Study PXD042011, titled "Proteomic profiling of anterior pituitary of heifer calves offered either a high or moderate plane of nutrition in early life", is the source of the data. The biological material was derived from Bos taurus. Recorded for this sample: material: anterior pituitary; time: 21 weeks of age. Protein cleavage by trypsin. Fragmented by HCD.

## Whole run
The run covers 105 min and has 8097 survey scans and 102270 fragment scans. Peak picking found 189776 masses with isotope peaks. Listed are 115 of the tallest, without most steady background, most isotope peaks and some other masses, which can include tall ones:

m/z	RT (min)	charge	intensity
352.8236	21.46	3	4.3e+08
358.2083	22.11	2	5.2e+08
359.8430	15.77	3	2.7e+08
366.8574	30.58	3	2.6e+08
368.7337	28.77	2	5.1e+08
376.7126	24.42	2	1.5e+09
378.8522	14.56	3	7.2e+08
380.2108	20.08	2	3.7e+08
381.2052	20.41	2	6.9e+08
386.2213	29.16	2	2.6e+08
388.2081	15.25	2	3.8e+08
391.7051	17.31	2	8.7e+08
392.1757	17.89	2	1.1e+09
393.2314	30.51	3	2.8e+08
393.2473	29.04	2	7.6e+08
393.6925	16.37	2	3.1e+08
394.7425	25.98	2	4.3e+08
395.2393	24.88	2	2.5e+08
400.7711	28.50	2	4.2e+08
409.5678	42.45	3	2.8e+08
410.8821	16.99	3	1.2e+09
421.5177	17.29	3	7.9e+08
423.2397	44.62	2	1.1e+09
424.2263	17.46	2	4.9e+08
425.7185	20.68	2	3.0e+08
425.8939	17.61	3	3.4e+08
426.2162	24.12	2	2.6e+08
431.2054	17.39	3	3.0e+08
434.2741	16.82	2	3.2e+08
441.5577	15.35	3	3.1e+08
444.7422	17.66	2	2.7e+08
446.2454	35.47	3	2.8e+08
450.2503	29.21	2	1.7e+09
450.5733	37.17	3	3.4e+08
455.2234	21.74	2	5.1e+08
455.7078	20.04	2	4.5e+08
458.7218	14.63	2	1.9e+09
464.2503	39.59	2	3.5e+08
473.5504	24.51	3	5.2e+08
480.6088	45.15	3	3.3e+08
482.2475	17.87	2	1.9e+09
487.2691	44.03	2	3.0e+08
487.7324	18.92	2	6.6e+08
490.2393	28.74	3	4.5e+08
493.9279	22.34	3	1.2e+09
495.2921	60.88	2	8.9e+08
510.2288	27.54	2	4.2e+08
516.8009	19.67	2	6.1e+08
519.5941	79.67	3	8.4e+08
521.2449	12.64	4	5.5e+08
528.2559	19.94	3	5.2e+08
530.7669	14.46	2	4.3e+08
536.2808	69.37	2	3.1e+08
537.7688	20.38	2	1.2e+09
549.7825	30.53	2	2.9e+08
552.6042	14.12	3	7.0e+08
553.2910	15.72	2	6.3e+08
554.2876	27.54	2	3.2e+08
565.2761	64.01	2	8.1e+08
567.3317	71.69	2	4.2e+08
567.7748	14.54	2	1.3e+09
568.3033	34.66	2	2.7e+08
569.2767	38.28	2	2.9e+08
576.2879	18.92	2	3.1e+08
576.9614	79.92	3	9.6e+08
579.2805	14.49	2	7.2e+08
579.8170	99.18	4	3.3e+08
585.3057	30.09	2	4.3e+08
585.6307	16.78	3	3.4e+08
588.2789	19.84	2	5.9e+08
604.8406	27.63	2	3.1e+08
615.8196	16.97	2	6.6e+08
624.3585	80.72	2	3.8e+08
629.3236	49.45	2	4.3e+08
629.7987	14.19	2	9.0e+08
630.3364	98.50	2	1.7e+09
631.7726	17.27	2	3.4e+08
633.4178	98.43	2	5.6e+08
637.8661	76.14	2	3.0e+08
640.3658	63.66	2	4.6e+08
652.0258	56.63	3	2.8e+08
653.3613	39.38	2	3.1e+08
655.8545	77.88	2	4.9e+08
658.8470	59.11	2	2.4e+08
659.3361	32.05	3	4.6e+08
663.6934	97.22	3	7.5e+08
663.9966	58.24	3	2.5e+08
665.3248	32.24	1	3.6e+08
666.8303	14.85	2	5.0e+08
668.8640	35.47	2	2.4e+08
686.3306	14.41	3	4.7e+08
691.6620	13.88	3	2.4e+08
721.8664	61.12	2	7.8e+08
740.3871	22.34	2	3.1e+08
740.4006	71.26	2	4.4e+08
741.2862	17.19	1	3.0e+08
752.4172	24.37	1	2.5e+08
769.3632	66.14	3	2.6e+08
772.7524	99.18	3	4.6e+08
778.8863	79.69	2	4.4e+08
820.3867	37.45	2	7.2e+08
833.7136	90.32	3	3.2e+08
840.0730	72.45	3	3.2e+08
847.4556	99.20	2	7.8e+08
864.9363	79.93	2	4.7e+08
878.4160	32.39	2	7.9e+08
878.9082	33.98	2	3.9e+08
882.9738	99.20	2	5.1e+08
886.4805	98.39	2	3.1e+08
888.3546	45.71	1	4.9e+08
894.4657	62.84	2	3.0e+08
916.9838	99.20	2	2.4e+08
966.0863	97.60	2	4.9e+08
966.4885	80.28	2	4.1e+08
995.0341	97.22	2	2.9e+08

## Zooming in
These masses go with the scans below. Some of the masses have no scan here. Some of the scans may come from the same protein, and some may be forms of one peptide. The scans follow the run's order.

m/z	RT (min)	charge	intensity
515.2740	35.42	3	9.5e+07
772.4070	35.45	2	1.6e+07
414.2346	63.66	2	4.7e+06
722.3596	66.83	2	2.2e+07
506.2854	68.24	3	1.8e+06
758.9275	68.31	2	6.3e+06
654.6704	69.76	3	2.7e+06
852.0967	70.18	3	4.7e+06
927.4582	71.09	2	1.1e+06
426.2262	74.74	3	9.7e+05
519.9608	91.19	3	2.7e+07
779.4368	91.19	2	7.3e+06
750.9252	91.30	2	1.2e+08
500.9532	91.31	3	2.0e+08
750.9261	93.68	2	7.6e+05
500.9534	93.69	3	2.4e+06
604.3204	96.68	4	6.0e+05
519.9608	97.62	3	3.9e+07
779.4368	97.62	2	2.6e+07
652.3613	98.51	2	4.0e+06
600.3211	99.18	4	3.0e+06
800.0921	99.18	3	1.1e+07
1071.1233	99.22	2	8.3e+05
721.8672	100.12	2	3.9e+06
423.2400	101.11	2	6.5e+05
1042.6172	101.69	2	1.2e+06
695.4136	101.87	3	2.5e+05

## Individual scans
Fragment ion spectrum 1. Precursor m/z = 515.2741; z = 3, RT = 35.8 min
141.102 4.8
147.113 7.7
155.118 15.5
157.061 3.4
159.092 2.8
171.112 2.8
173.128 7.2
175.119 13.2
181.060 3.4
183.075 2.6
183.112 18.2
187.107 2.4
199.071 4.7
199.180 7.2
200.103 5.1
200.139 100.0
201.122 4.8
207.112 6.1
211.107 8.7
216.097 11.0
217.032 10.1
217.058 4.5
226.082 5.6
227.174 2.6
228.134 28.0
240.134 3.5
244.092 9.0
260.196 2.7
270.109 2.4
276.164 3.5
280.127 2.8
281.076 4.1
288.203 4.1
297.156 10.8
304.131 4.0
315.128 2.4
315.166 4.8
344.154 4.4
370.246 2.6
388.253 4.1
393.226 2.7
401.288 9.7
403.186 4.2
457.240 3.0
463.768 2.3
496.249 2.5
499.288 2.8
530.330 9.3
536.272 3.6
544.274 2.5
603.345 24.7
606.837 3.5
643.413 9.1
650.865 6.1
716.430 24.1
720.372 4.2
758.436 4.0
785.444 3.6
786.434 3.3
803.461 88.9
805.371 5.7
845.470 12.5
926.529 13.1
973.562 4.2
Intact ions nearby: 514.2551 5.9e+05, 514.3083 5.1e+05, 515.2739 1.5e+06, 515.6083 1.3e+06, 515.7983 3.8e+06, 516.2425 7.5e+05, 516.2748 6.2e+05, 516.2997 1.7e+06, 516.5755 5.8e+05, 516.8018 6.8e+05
Assigned peaks: 175.12: y1 | 288.20: y2 | 401.29: y3 | 530.33: y4 | 643.41: y5 | 758.44: y6 | 845.47: y7 | 973.56: y8 | 650.87: y11++ | 244.09: b2 | 315.13: b3 | 606.84: y10-NH3++ | 226.08: b2-H2O | 216.10: a2
Best match: NEAQQKSDLELLR
How sure: 99%

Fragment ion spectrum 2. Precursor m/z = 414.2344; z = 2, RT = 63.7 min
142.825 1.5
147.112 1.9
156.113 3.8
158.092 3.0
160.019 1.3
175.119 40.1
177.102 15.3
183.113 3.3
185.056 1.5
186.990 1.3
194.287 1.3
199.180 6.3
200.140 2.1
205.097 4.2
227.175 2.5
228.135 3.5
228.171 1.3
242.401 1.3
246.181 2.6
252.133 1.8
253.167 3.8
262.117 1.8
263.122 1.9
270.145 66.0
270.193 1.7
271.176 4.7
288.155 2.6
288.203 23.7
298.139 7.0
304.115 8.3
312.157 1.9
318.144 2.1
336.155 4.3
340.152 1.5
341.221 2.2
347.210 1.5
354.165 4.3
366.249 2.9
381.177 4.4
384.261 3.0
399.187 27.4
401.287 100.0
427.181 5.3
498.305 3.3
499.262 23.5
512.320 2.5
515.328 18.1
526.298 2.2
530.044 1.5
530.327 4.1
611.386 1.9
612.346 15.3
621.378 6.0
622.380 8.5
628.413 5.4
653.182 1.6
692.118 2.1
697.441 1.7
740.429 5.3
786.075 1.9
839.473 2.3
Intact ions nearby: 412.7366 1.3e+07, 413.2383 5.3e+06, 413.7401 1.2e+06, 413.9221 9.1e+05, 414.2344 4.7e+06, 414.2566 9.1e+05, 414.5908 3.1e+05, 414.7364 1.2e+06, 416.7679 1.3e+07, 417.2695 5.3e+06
Against scan 1, this peptide measures about 716.35 Da lighter. Shared peaks include that scan's y1, y2, y3 and y4.
Assigned peaks: 175.12: y1 | 288.20: y2 | 401.29: y3 | 530.33: y4 | 740.43: y6 | 185.06: b2 | 298.14: b3 | 427.18: b4 | 158.09: y1-NH3 | 270.19: y2-H2O | 271.18: y2-NH3 | 384.26: y3-NH3 | 512.32: y4-H2O | 270.15: a3 | 399.19: a4 | 199.18: int. LL-CO | 227.18: int. LL | 340.15: int. D(-h2o)LE
Best match: SD(-h2o)LELLR
How sure: 80%
Other possibilities: S(-h2o)DLELLR, probability 10%
The site of the modification is ambiguous.

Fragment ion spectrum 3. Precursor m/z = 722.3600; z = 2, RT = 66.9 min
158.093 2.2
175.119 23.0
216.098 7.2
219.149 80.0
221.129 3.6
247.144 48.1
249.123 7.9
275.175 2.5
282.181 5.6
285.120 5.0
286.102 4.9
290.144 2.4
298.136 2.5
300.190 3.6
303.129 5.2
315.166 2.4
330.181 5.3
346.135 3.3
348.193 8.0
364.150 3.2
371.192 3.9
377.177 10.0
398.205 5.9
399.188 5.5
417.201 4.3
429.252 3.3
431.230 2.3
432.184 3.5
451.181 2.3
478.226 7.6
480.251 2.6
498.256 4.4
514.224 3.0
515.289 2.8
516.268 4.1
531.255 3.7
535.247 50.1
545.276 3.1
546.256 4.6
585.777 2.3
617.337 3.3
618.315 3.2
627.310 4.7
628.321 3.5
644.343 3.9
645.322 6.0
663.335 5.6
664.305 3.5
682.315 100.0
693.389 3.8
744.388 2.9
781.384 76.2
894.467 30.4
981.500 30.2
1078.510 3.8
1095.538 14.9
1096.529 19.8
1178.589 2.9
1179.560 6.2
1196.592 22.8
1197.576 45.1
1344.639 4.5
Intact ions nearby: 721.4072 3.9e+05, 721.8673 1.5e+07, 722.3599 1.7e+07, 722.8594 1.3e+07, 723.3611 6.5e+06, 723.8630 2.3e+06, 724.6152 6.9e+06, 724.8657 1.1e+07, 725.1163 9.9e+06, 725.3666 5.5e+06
Assigned peaks: 175.12: y1 | 290.14: y2 | 377.18: y3 | 478.23: y4 | 535.25: y5 | 682.32: y6 | 781.38: y7 | 894.47: y8 | 981.50: y9 | 1096.53: y10 | 1197.58: y11 | 1344.64: y12 | 247.14: b2 | 348.19: b3 | 663.34: b6 | 158.09: y1-NH3 | 664.31: y6-H2O | 1078.51: y10-H2O | 1179.56: y11-H2O | 330.18: b3-H2O | 645.32: b6-H2O | 744.39: b7-H2O | 219.15: a2 | 221.13: int. FT-CO | 249.12: int. FT | 282.18: int. SLV-H2O | 300.19: int. SLV | 364.15: int. FTN(deam) | 417.20: int. TN(deam)SL | 451.18: int. FTN(deam)S
Best match: VFTN(deam)SLVFGTSDR
How sure: 99%

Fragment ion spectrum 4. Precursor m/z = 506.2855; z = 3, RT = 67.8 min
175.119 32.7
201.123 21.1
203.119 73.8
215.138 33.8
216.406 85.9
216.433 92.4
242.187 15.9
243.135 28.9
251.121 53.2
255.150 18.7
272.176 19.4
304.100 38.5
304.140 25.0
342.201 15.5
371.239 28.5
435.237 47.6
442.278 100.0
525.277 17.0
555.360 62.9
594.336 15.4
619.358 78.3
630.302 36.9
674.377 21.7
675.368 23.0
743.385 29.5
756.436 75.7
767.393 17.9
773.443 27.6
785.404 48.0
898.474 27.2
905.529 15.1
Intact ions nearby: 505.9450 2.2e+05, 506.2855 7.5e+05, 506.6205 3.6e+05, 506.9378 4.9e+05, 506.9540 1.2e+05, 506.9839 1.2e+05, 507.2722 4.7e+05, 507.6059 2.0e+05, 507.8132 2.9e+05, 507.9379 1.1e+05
Assigned peaks: 175.12: y1 | 435.24: y3 | 619.36: y5 | 242.19: b2 | 785.40: b7 | 898.47: b8 | 371.24: y3-CH4SO | 442.28: y4-CH4SO | 555.36: y5-CH4SO | 767.39: b7-H2O
Best match: LKDLEEGILALM(ox)R
How sure: 90%

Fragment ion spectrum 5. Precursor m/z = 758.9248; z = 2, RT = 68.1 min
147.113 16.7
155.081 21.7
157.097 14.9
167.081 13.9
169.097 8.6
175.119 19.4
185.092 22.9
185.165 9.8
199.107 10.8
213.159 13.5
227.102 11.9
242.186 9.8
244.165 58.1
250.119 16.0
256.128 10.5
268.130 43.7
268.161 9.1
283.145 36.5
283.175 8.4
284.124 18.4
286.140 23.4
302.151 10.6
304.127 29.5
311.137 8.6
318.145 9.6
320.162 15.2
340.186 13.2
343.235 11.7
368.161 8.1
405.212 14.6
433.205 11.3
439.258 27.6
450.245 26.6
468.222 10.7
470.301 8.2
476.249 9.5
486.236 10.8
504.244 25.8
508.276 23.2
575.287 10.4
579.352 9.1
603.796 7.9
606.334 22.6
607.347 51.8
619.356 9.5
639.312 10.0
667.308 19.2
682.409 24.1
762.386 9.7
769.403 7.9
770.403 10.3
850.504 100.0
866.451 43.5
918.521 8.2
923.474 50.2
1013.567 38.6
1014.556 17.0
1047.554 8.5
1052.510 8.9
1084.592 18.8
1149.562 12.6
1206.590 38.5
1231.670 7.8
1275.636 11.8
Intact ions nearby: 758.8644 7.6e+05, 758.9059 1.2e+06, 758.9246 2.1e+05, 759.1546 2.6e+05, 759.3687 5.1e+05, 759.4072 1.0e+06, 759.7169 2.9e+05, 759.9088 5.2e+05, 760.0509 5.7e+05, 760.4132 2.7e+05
Same neutral mass as scan 4, at another charge and at about the same time. Shared peaks include that scan's b2, y1 and y5.
Assigned peaks: 175.12: y1 | 619.36: y5 | 918.52: y8 | 1047.55: y9 | 1275.64: y11 | 242.19: b2 | 470.30: b4 | 340.19: b3-NH3
Best match: LKDLEEGILALM(ox)R
How sure: 90%
Apparently also in the isolation window: FYGPEGPYGVFAGR/2 at m/z 758.86, with 311.14: b2 | 368.16: b3 | 450.25: y4 | 606.33: y6 | 769.40: y7 | 866.45: y8 | 923.47: y9 | 1052.51: y10 | 1149.56: y11 | 1206.59: y12

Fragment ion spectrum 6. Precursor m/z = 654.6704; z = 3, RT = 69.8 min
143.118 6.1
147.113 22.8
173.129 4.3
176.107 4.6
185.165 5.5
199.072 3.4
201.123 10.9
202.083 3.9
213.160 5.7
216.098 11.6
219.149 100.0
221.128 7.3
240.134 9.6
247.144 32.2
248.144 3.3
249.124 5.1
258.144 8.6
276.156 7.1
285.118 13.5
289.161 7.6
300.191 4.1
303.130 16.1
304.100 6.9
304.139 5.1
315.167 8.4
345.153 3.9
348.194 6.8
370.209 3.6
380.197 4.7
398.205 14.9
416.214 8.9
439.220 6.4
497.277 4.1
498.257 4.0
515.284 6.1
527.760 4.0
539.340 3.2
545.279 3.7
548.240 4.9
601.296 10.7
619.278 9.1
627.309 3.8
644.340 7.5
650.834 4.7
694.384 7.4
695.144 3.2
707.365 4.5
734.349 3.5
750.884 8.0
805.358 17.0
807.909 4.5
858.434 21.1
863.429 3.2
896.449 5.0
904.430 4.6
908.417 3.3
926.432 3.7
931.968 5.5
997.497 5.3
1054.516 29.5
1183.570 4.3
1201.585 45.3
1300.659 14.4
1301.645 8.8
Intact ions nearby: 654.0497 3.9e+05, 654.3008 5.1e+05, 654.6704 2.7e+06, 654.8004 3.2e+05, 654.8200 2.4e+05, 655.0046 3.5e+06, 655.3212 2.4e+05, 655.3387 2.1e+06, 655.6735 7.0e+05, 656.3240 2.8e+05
Assigned peaks: 147.11: y1 | 276.16: y2 | 439.22: y3 | 694.38: y5 | 896.45: y7 | 997.50: y8 | 1054.52: y9 | 527.76: y9++ | 1201.59: y10 | 601.30: y10++ | 1300.66: y11 | 650.83: y11++ | 707.37: y12++ | 750.88: y13++ | 807.91: y14++ | 858.43: y15++ | 931.97: y16++ | 247.14: b2 | 348.19: b3 | 258.14: y2-H2O | 1183.57: y10-H2O | 644.34: b6-H2O | 219.15: a2 | 173.13: int. SL-CO | 185.17: int. LV-CO | 201.12: int. SL | 202.08: int. NS | 213.16: int. LV | 216.10: int. TN | 221.13: int. FT-CO | 249.12: int. FT | 285.12: int. TNS-H2O | 300.19: int. SLV | 303.13: int. TNS | 315.17: int. NSL | 416.21: int. TNSL
Best match: VFTNSLVFGTSDRVYEK
How sure: 99%

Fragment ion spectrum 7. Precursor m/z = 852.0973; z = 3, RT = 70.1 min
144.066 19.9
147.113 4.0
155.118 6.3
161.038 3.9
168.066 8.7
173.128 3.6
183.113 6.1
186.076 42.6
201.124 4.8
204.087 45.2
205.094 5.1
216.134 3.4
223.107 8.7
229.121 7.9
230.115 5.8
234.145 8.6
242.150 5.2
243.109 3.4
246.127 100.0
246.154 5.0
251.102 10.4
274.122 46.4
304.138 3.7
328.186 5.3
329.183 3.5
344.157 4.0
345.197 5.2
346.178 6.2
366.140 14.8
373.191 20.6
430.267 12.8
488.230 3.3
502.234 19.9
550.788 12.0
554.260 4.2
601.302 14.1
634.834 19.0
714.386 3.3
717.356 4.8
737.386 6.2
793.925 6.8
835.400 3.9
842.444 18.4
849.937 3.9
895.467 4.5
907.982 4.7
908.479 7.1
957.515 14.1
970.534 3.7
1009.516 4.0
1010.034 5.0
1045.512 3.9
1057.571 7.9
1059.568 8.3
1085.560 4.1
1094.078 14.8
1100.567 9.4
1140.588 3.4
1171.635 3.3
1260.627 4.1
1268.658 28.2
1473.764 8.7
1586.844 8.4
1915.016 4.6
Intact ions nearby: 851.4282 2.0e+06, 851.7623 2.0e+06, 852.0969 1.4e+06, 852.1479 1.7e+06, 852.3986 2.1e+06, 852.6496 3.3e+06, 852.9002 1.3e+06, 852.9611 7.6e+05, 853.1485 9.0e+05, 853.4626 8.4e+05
Assigned peaks: 147.11: y1 | 717.36: y6 | 1100.57: y10 | 550.79: y10++ | 1268.66: y12 | 634.83: y12++ | 849.94: y16++ | 230.12: b2 | 329.18: b3 | 229.12: y4-NH3++
Best match: TQVAFC(cam)FSETIPAPTGKNEAQQK as its M+2 isotope
How sure: 65%
Other possibilities: anything else, probability 35%

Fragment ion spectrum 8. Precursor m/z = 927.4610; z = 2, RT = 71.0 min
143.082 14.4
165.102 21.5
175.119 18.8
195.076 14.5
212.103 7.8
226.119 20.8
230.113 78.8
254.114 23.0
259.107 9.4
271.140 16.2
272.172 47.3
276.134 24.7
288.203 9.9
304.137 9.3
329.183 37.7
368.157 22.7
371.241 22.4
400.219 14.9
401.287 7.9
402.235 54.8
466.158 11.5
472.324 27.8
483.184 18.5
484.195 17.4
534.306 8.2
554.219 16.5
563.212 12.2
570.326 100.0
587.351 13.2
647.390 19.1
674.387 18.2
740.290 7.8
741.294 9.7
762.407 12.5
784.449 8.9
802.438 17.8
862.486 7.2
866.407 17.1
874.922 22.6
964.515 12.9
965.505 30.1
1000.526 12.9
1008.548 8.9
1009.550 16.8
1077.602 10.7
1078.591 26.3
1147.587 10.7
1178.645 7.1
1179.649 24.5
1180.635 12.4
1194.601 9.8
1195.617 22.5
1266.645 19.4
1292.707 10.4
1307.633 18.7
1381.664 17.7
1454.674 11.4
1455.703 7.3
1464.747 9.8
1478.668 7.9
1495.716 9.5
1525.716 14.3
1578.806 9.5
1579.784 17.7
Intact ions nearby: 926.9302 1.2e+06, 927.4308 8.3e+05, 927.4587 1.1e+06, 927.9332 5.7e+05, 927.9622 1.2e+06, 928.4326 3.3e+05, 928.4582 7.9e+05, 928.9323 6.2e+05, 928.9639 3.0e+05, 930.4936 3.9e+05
Assigned peaks: 402.24: y4 | 570.33: y6 | 784.45: y8 | 1000.53: y10 | 1147.59: y11 | 1307.63: y12 | 1454.67: y13 | 1525.72: y14 | 230.11: b2 | 329.18: b3 | 400.22: b4 | 1381.66: b12 | 212.10: b2-H2O
Best match: TQVAFC(cam)FSETIPAPTGK
How sure: 99%
Apparently also in the isolation window: FQDGDLTLYQSNAILR/2 at m/z 927.47, with 175.12: y1 | 276.13: b2 | 288.20: y2 | 401.29: y3 | 472.32: y4 | 563.21: b5 | 964.52: y8 | 1077.60: y9 | 1178.65: y10 | 1578.81: y14

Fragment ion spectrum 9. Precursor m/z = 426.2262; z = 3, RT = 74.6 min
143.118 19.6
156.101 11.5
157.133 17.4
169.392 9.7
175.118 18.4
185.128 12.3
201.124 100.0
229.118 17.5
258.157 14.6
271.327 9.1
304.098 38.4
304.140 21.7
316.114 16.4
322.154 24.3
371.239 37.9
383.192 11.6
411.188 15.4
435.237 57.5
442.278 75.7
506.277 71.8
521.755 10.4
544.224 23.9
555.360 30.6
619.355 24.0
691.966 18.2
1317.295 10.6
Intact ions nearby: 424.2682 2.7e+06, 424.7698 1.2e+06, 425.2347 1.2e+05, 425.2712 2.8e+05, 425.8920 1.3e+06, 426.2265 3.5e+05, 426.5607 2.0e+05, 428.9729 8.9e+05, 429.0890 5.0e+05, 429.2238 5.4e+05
Assigned peaks: 175.12: y1 | 322.15: y2 | 435.24: y3 | 506.28: y4 | 619.36: y5 | 229.12: b2 | 544.22: b5 | 258.16: y2-CH4SO | 371.24: y3-CH4SO | 442.28: y4-CH4SO | 555.36: y5-CH4SO | 201.12: a2 | 157.13: int. LA-CO | 185.13: int. LA | 316.11: int. EEG
Best match: DLEEGILALM(ox)R as its M+1 isotope
How sure: 99%

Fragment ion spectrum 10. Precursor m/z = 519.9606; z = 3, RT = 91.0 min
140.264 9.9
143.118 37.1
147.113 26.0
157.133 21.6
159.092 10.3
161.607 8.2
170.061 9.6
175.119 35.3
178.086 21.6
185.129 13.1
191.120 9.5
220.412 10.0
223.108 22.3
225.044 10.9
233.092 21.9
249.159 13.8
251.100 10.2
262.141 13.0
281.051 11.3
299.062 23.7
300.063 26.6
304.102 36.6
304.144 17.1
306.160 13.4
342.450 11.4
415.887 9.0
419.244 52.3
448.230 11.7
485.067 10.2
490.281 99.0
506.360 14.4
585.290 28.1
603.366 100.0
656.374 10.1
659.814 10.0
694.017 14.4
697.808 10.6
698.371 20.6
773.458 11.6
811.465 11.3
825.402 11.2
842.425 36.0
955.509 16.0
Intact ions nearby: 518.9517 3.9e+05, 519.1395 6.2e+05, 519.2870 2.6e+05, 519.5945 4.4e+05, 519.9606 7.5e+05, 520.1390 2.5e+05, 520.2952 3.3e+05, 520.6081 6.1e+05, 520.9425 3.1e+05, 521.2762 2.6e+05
Assigned peaks: 175.12: y1 | 306.16: y2 | 419.24: y3 | 490.28: y4 | 603.37: y5 | 842.43: b7 | 955.51: b8 | 825.40: b7-NH3 | 143.12: a1 | 157.13: int. LA-CO | 185.13: int. LA
Best match: (cam)-LKDLEEGILALMR
How sure: 50%
Other possibilities: LK(cam)DLEEGILALMR, probability 10%; anything else, probability 40%
The site of the modification is ambiguous.

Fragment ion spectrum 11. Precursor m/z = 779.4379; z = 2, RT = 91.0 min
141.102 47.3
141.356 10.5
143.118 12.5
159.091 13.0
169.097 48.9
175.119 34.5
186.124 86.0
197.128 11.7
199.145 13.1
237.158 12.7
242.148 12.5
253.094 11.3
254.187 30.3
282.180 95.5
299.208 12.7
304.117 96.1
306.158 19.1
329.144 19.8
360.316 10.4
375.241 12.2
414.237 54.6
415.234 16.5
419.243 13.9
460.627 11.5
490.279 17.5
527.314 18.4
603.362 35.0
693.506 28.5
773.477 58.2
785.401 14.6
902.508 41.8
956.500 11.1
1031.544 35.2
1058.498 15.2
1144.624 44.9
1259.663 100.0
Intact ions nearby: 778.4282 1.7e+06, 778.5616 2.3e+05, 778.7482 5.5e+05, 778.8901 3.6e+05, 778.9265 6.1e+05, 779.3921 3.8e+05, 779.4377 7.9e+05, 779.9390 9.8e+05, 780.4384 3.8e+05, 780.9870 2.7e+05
Assigned peaks: 175.12: y1 | 306.16: y2 | 419.24: y3 | 490.28: y4 | 603.36: y5 | 773.48: y7 | 902.51: y8 | 1031.54: y9 | 1144.62: y10 | 1259.66: y11 | 299.21: b2 | 414.24: b3 | 527.31: b4 | 785.40: b6 | 282.18: b2-NH3 | 143.12: a1
Best match: (cam)-LKDLEEGILALMR
How sure: 65%
Other possibilities: LK(cam)DLEEGILALMR, probability 5%; anything else, probability 30%
The site of the modification is ambiguous.

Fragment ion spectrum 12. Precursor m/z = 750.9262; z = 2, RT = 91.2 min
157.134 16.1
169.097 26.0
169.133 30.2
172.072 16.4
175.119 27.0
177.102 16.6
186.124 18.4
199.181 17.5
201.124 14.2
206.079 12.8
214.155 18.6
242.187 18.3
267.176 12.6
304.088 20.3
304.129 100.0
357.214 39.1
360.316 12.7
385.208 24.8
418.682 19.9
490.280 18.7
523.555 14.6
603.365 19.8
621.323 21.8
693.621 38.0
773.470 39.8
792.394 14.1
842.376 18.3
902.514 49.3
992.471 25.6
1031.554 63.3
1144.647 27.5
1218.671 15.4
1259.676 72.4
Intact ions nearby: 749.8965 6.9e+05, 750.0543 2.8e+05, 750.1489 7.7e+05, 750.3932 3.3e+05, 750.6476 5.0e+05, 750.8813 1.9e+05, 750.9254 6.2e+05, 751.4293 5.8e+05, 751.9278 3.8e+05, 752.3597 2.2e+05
Compared with scan 4, the neutral mass is about 16.00 Da lighter. The peaks in common include scan 4's b2 and y1. Shifted by that mass: scan 4's y5 to 603.37.
Assigned peaks: 175.12: y1 | 490.28: y4 | 603.37: y5 | 773.47: y7 | 902.51: y8 | 1031.55: y9 | 1144.65: y10 | 1259.68: y11 | 242.19: b2 | 357.21: b3
Best match: LKDLEEGILALMR
How sure: 99%

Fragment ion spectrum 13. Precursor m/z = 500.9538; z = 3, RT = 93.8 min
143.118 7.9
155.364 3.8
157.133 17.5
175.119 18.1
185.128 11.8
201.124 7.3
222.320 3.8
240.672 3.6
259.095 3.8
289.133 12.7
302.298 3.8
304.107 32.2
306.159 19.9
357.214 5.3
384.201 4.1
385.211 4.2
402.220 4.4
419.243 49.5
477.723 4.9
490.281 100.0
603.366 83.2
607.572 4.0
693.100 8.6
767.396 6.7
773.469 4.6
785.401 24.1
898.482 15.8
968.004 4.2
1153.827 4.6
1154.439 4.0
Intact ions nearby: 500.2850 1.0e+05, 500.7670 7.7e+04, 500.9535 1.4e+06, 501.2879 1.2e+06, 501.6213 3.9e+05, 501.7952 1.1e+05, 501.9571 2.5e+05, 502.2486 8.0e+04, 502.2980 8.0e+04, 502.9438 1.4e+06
The same neutral mass as scan 12, at another charge, but 3 min later. The peaks in common include that scan's b3, y1, y4, y5 and y7.
Assigned peaks: 175.12: y1 | 306.16: y2 | 419.24: y3 | 490.28: y4 | 603.37: y5 | 773.47: y7 | 357.21: b3 | 785.40: b7 | 898.48: b8 | 289.13: y2-NH3 | 402.22: y3-NH3 | 767.40: b7-H2O | 384.20: b7-H2O++ | 157.13: int. LA-CO | 185.13: int. LA | 259.10: int. EE
Best match: LKDLEEGILALMR
How sure: 99%

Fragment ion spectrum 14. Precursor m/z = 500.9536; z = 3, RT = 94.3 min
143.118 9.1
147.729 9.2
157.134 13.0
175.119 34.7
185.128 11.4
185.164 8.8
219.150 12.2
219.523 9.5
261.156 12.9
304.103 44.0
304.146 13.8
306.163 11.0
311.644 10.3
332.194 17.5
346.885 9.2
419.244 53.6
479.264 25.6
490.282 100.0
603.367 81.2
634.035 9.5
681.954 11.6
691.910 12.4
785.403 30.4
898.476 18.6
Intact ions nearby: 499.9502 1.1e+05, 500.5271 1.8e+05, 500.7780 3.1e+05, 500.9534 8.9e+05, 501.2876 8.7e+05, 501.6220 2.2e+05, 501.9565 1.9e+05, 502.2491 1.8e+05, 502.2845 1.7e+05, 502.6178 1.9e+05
Same precursor as scan 13. Recurring here: scan 13's b7, b8, y1, y2, y3, y4 and y5.
Assigned peaks: 175.12: y1 | 306.16: y2 | 419.24: y3 | 490.28: y4 | 603.37: y5 | 785.40: b7 | 898.48: b8 | 157.13: int. LA-CO | 185.13: int. LA
Best match: LKDLEEGILALMR
How sure: 99%

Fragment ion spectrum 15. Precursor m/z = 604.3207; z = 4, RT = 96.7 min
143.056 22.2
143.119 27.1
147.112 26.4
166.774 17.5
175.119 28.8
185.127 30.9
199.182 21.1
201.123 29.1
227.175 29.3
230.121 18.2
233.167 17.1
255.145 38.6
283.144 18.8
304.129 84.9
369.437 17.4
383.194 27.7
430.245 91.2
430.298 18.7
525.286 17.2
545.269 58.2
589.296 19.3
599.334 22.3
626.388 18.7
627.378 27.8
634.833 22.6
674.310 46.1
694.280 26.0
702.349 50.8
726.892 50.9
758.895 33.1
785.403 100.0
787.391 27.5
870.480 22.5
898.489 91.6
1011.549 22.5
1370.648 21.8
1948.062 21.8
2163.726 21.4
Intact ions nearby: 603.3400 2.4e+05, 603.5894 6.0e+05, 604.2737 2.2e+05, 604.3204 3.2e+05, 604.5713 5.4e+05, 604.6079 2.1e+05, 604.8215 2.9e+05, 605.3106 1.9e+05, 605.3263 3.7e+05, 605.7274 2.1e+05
Against scan 4, this peptide measures about 897.42 Da heavier. The peaks in common include that scan's b7, b8 and y1.
Assigned peaks: 175.12: y1 | 430.25: y4 | 545.27: y5 | 674.31: y6 | 787.39: y7 | 702.35: y12++ | 758.90: y13++ | 599.33: b5 | 785.40: b7 | 898.49: b8 | 255.15: y2-NH3 | 726.89: y13-CH4SO++ | 185.13: int. LA | 199.18: int. IL-CO | 227.18: int. IL
Best match: LKDLEEGILALM(ox)RELEDGTPR
How sure: 90%

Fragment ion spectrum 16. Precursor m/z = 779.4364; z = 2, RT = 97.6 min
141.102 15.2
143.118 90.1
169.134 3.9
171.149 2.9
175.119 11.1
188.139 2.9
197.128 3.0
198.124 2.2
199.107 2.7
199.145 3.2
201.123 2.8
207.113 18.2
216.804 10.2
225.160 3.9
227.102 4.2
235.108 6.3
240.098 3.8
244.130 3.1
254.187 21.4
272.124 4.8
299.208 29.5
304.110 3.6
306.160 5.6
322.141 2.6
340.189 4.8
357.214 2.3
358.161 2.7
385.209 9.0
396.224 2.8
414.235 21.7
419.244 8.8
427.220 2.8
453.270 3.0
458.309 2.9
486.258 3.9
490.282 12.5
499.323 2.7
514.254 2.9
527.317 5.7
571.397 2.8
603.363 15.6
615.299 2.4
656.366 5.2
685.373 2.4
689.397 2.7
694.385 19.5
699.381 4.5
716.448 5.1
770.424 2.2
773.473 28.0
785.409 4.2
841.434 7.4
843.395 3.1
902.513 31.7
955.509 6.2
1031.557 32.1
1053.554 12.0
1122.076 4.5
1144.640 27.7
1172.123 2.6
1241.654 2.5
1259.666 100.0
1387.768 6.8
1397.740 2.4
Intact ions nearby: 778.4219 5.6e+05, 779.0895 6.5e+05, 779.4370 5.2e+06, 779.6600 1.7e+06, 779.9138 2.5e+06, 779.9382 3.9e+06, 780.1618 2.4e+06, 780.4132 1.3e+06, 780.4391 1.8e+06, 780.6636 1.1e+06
Relative to scan 13, the neutral mass is about 57.02 Da heavier. Shared peaks include scan 13's y1, y2, y3, y4, y5 and y7. Shifted by that mass: that scan's b3 to 414.24, b8 to 955.51.
Assigned peaks: 175.12: y1 | 306.16: y2 | 419.24: y3 | 490.28: y4 | 603.36: y5 | 716.45: y6 | 773.47: y7 | 902.51: y8 | 1031.56: y9 | 1144.64: y10 | 1259.67: y11 | 1387.77: y12 | 694.39: y12++ | 299.21: b2 | 414.24: b3 | 527.32: b4 | 656.37: b5 | 785.41: b6 | 955.51: b8 | 1241.65: y11-H2O | 685.37: y12-H2O++ | 396.22: b3-H2O | 143.12: a1 | 499.32: a4 | 244.13: int. KD | 357.21: int. KDL | 358.16: int. DLE | 486.26: int. KDLE
Best match: (cam)-LKDLEEGILALMR
How sure: 85%
Other possibilities: anything else, probability 15%

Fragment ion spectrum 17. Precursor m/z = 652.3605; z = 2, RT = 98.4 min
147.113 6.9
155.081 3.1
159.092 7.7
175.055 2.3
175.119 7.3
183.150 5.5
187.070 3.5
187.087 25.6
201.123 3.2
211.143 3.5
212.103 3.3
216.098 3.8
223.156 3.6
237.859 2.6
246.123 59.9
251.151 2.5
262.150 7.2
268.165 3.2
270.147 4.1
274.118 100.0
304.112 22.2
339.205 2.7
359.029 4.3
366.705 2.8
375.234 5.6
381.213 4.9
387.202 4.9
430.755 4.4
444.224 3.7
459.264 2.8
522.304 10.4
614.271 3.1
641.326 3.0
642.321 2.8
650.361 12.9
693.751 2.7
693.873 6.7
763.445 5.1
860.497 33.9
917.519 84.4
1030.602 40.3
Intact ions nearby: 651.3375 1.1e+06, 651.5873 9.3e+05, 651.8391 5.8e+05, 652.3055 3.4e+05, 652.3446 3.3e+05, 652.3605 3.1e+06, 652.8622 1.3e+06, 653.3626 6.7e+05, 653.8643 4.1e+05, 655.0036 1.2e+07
Assigned peaks: 175.12: y1 | 262.15: y2 | 375.23: y3 | 522.30: y4 | 650.36: y5 | 763.45: y6 | 860.50: y7 | 430.76: y7++ | 917.52: y8 | 459.26: y8++ | 1030.60: y9 | 274.12: b2 | 387.20: b3 | 444.22: b4 | 246.12: a2 | 155.08: int. GP | 183.15: int. PL-CO | 201.12: int. LS | 211.14: int. PL | 268.17: int. LGP | 339.21: int. PLQ | 159.09: imm. W
Best match: SWLGPLQFLSR
How sure: 99%

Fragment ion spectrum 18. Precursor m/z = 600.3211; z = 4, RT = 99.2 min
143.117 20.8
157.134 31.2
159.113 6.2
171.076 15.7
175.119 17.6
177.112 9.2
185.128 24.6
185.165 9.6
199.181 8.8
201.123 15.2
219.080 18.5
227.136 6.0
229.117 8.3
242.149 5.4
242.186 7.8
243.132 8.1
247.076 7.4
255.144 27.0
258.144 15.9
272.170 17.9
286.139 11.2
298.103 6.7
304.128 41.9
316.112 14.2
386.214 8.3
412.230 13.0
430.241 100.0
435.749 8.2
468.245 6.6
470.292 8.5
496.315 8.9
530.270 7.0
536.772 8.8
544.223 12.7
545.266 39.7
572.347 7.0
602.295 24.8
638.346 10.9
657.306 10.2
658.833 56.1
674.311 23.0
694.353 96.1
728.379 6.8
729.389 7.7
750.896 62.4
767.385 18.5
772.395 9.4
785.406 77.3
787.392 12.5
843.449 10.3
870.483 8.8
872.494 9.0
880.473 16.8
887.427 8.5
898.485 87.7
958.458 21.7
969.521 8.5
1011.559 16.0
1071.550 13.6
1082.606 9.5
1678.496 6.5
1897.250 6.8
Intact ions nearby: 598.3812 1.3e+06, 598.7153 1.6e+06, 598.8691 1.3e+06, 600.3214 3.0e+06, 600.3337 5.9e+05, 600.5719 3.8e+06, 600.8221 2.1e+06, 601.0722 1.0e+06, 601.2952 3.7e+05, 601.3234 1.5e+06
Relative to scan 15, the neutral mass is about 16.00 Da lighter. Recurring here: that scan's b7, b8, y1, y4, y5, y6 and y7. Moved by the same mass, divided by the ion's charge: that scan's y12++ to 694.35, y13++ to 750.90.
Assigned peaks: 175.12: y1 | 272.17: y2 | 430.24: y4 | 545.27: y5 | 674.31: y6 | 787.39: y7 | 536.77: y9++ | 602.30: y10++ | 658.83: y11++ | 694.35: y12++ | 750.90: y13++ | 242.19: b2 | 470.29: b4 | 728.38: b6 | 785.41: b7 | 898.49: b8 | 1011.56: b9 | 1082.61: b10 | 255.14: y2-NH3 | 412.23: y4-H2O | 227.14: b4-NH3++ | 767.39: b7-H2O | 880.47: b8-H2O | 157.13: int. LA-CO | 185.13: int. LA | 201.12: int. DL-CO | 229.12: int. DL | 243.13: int. LE | 298.10: int. EEG-H2O | 316.11: int. EEG
Best match: LKDLEEGILALMRELEDGTPR
How sure: 99%

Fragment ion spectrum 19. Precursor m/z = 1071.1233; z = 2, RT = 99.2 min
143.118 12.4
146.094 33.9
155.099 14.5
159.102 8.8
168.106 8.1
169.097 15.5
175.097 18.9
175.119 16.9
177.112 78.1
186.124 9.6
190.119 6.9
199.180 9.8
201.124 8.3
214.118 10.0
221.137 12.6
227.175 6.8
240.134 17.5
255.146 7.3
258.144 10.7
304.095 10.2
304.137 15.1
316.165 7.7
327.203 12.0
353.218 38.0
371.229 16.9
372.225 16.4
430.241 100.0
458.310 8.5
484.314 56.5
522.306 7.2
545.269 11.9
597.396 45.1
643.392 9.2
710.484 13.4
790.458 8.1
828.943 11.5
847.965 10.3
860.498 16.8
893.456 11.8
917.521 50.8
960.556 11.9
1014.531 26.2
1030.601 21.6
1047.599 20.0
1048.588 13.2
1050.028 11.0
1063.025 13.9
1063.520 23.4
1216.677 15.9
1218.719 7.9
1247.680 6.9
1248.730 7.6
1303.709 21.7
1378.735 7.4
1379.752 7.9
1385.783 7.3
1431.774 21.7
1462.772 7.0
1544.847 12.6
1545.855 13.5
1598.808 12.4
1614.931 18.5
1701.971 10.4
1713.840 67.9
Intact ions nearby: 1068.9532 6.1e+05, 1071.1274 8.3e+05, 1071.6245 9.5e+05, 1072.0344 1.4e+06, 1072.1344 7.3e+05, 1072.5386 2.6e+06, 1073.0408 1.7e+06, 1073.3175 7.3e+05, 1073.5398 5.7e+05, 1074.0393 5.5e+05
Relative to scan 17, the neutral mass is about 837.53 Da heavier. The peaks in common include that scan's y1, y4, y7, y8 and y9.
Assigned peaks: 175.12: y1 | 522.31: y4 | 860.50: y7 | 917.52: y8 | 1030.60: y9 | 1216.68: y10 | 1303.71: y11 | 1431.77: y12 | 1544.85: y13 | 258.14: b2 | 371.23: b3 | 484.31: b4 | 597.40: b5 | 710.48: b6 | 240.13: b2-H2O | 353.22: b3-H2O | 143.12: a1 | 1545.86: y13 iso1
Best match: (cam)-ISLLLIQSWLGPLQFLSR
How sure: 75%
Other possibilities: anything else, probability 25%

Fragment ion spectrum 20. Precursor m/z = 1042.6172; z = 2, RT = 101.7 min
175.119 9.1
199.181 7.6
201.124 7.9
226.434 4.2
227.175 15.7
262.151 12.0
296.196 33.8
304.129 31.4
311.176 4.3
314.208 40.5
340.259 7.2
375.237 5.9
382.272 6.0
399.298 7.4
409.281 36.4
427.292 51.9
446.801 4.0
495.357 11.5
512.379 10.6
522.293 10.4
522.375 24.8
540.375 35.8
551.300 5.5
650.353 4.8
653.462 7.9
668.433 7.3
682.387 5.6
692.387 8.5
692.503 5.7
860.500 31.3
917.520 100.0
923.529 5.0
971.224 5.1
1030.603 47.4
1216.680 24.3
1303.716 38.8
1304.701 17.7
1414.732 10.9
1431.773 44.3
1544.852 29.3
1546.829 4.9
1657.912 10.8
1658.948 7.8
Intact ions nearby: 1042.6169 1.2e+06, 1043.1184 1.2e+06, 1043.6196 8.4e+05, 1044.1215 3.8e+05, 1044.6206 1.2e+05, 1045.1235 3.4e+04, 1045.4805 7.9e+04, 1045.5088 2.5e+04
Against scan 17, the neutral mass is about 780.51 Da heavier. Recurring here: that scan's y1, y2, y3, y5, y7, y8 and y9.
Assigned peaks: 175.12: y1 | 262.15: y2 | 375.24: y3 | 650.35: y5 | 860.50: y7 | 917.52: y8 | 1030.60: y9 | 1216.68: y10 | 1303.72: y11 | 1431.77: y12 | 1544.85: y13 | 201.12: b2 | 314.21: b3 | 427.29: b4 | 540.38: b5 | 653.46: b6 | 1414.73: y12-NH3 | 296.20: b3-H2O | 409.28: b4-H2O | 399.30: a4 | 512.38: a5 | 199.18: int. LL-CO | 227.18: int. LL | 340.26: int. LLL
Best match: ISLLLIQSWLGPLQFLSR
How sure: 99%

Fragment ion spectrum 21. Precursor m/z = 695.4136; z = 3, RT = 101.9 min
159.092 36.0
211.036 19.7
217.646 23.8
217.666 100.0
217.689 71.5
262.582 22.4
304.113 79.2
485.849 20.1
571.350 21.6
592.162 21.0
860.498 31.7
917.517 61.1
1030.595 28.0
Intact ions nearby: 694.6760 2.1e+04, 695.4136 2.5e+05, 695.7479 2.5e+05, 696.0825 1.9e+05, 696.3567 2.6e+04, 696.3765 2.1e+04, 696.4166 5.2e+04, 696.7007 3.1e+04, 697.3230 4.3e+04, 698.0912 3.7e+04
The same neutral mass as scan 20, at another charge and at about the same time. Shared peaks include that scan's y7, y8 and y9.
Assigned peaks: 860.50: y7 | 917.52: y8 | 1030.60: y9 | 159.09: imm. W
Best match: ISLLLIQSWLGPLQFLSR
How sure: 60%
Other possibilities: anything else, probability 40%

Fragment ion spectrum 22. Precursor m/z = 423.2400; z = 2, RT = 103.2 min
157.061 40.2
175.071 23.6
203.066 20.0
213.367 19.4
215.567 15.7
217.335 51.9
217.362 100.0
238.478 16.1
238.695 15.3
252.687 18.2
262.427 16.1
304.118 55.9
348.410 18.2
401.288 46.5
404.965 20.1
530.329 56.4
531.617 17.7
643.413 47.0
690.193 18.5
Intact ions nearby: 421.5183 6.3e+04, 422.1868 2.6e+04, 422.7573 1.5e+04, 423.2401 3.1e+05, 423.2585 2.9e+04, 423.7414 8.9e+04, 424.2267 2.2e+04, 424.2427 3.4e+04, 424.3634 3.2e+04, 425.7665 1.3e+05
Relative to scan 1, this peptide measures about 698.34 Da lighter. The peaks in common include that scan's y3, y4 and y5.
Assigned peaks: 401.29: y3 | 530.33: y4 | 643.41: y5 | 203.07: b2 | 175.07: a2
Best match: SDLELLR
How sure: 95%

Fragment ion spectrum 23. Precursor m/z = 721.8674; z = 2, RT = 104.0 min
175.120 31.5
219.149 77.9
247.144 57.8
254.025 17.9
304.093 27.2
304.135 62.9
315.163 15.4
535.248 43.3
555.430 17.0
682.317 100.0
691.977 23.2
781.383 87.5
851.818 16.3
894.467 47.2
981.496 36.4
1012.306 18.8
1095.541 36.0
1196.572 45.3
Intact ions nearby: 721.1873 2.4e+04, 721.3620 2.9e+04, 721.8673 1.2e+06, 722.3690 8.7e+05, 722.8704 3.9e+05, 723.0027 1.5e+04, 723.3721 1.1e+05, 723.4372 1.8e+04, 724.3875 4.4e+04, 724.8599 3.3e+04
Against scan 3, this peptide measures about 0.99 Da lighter. Recurring here: that scan's b2, y1, y5, y6, y7, y8 and y9. Moved by the same mass: that scan's y10 to 1095.54.
Assigned peaks: 175.12: y1 | 535.25: y5 | 682.32: y6 | 781.38: y7 | 894.47: y8 | 981.50: y9 | 1095.54: y10 | 247.14: b2 | 219.15: a2
Best match: VFTNSLVFGTSDR
How sure: 99%

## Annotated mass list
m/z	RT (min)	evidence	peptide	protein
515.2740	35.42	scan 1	NEAQQKSDLELLR	GH1
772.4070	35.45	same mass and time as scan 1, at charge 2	NEAQQKSDLELLR	GH1
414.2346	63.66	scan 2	SD(-h2o)LELLR (site uncertain)	GH1
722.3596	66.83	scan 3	VFTN(deam)SLVFGTSDR	GH1
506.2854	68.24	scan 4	LKDLEEGILALM(ox)R	GH1
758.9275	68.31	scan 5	LKDLEEGILALM(ox)R	GH1
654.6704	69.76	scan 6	VFTNSLVFGTSDRVYEK	GH1
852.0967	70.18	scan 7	TQVAFC(cam)FSETIPAPTGKNEAQQK as its M+2 isotope (uncertain)	GH1, if the peptide is right
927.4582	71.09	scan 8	TQVAFC(cam)FSETIPAPTGK	GH1
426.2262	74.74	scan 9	DLEEGILALM(ox)R as its M+1 isotope	GH1
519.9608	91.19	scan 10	(cam)-LKDLEEGILALMR (uncertain)	GH1, if the peptide is right
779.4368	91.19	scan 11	(cam)-LKDLEEGILALMR (uncertain)	GH1, if the peptide is right
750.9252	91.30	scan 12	LKDLEEGILALMR	GH1
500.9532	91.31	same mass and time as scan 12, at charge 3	LKDLEEGILALMR	GH1
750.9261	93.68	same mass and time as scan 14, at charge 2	LKDLEEGILALMR	GH1
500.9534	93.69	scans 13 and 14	LKDLEEGILALMR	GH1
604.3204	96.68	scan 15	LKDLEEGILALM(ox)RELEDGTPR	GH1
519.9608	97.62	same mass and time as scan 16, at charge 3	(cam)-LKDLEEGILALMR	GH1
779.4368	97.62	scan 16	(cam)-LKDLEEGILALMR	GH1
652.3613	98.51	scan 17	SWLGPLQFLSR	GH1
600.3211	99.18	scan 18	LKDLEEGILALMRELEDGTPR	GH1
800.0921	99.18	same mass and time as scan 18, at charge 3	LKDLEEGILALMRELEDGTPR	GH1
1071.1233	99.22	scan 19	(cam)-ISLLLIQSWLGPLQFLSR (uncertain)	GH1, if the peptide is right
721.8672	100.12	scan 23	VFTNSLVFGTSDR	GH1
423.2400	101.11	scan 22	SDLELLR	GH1
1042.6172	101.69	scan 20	ISLLLIQSWLGPLQFLSR	GH1
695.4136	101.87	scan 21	ISLLLIQSWLGPLQFLSR (uncertain)	GH1, if the peptide is right

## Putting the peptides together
- Scans 1, 2, 3, 4, 5, 6, 8, 9, 12, 13, 14, 15, 16, 17, 18, 20, 22 and 23: 10 peptides of Somatotropin (GH1, P01246). These scans cover residues 74-159 of its 217 residues. Scans 7, 10, 11, 19 and 21 may belong here too.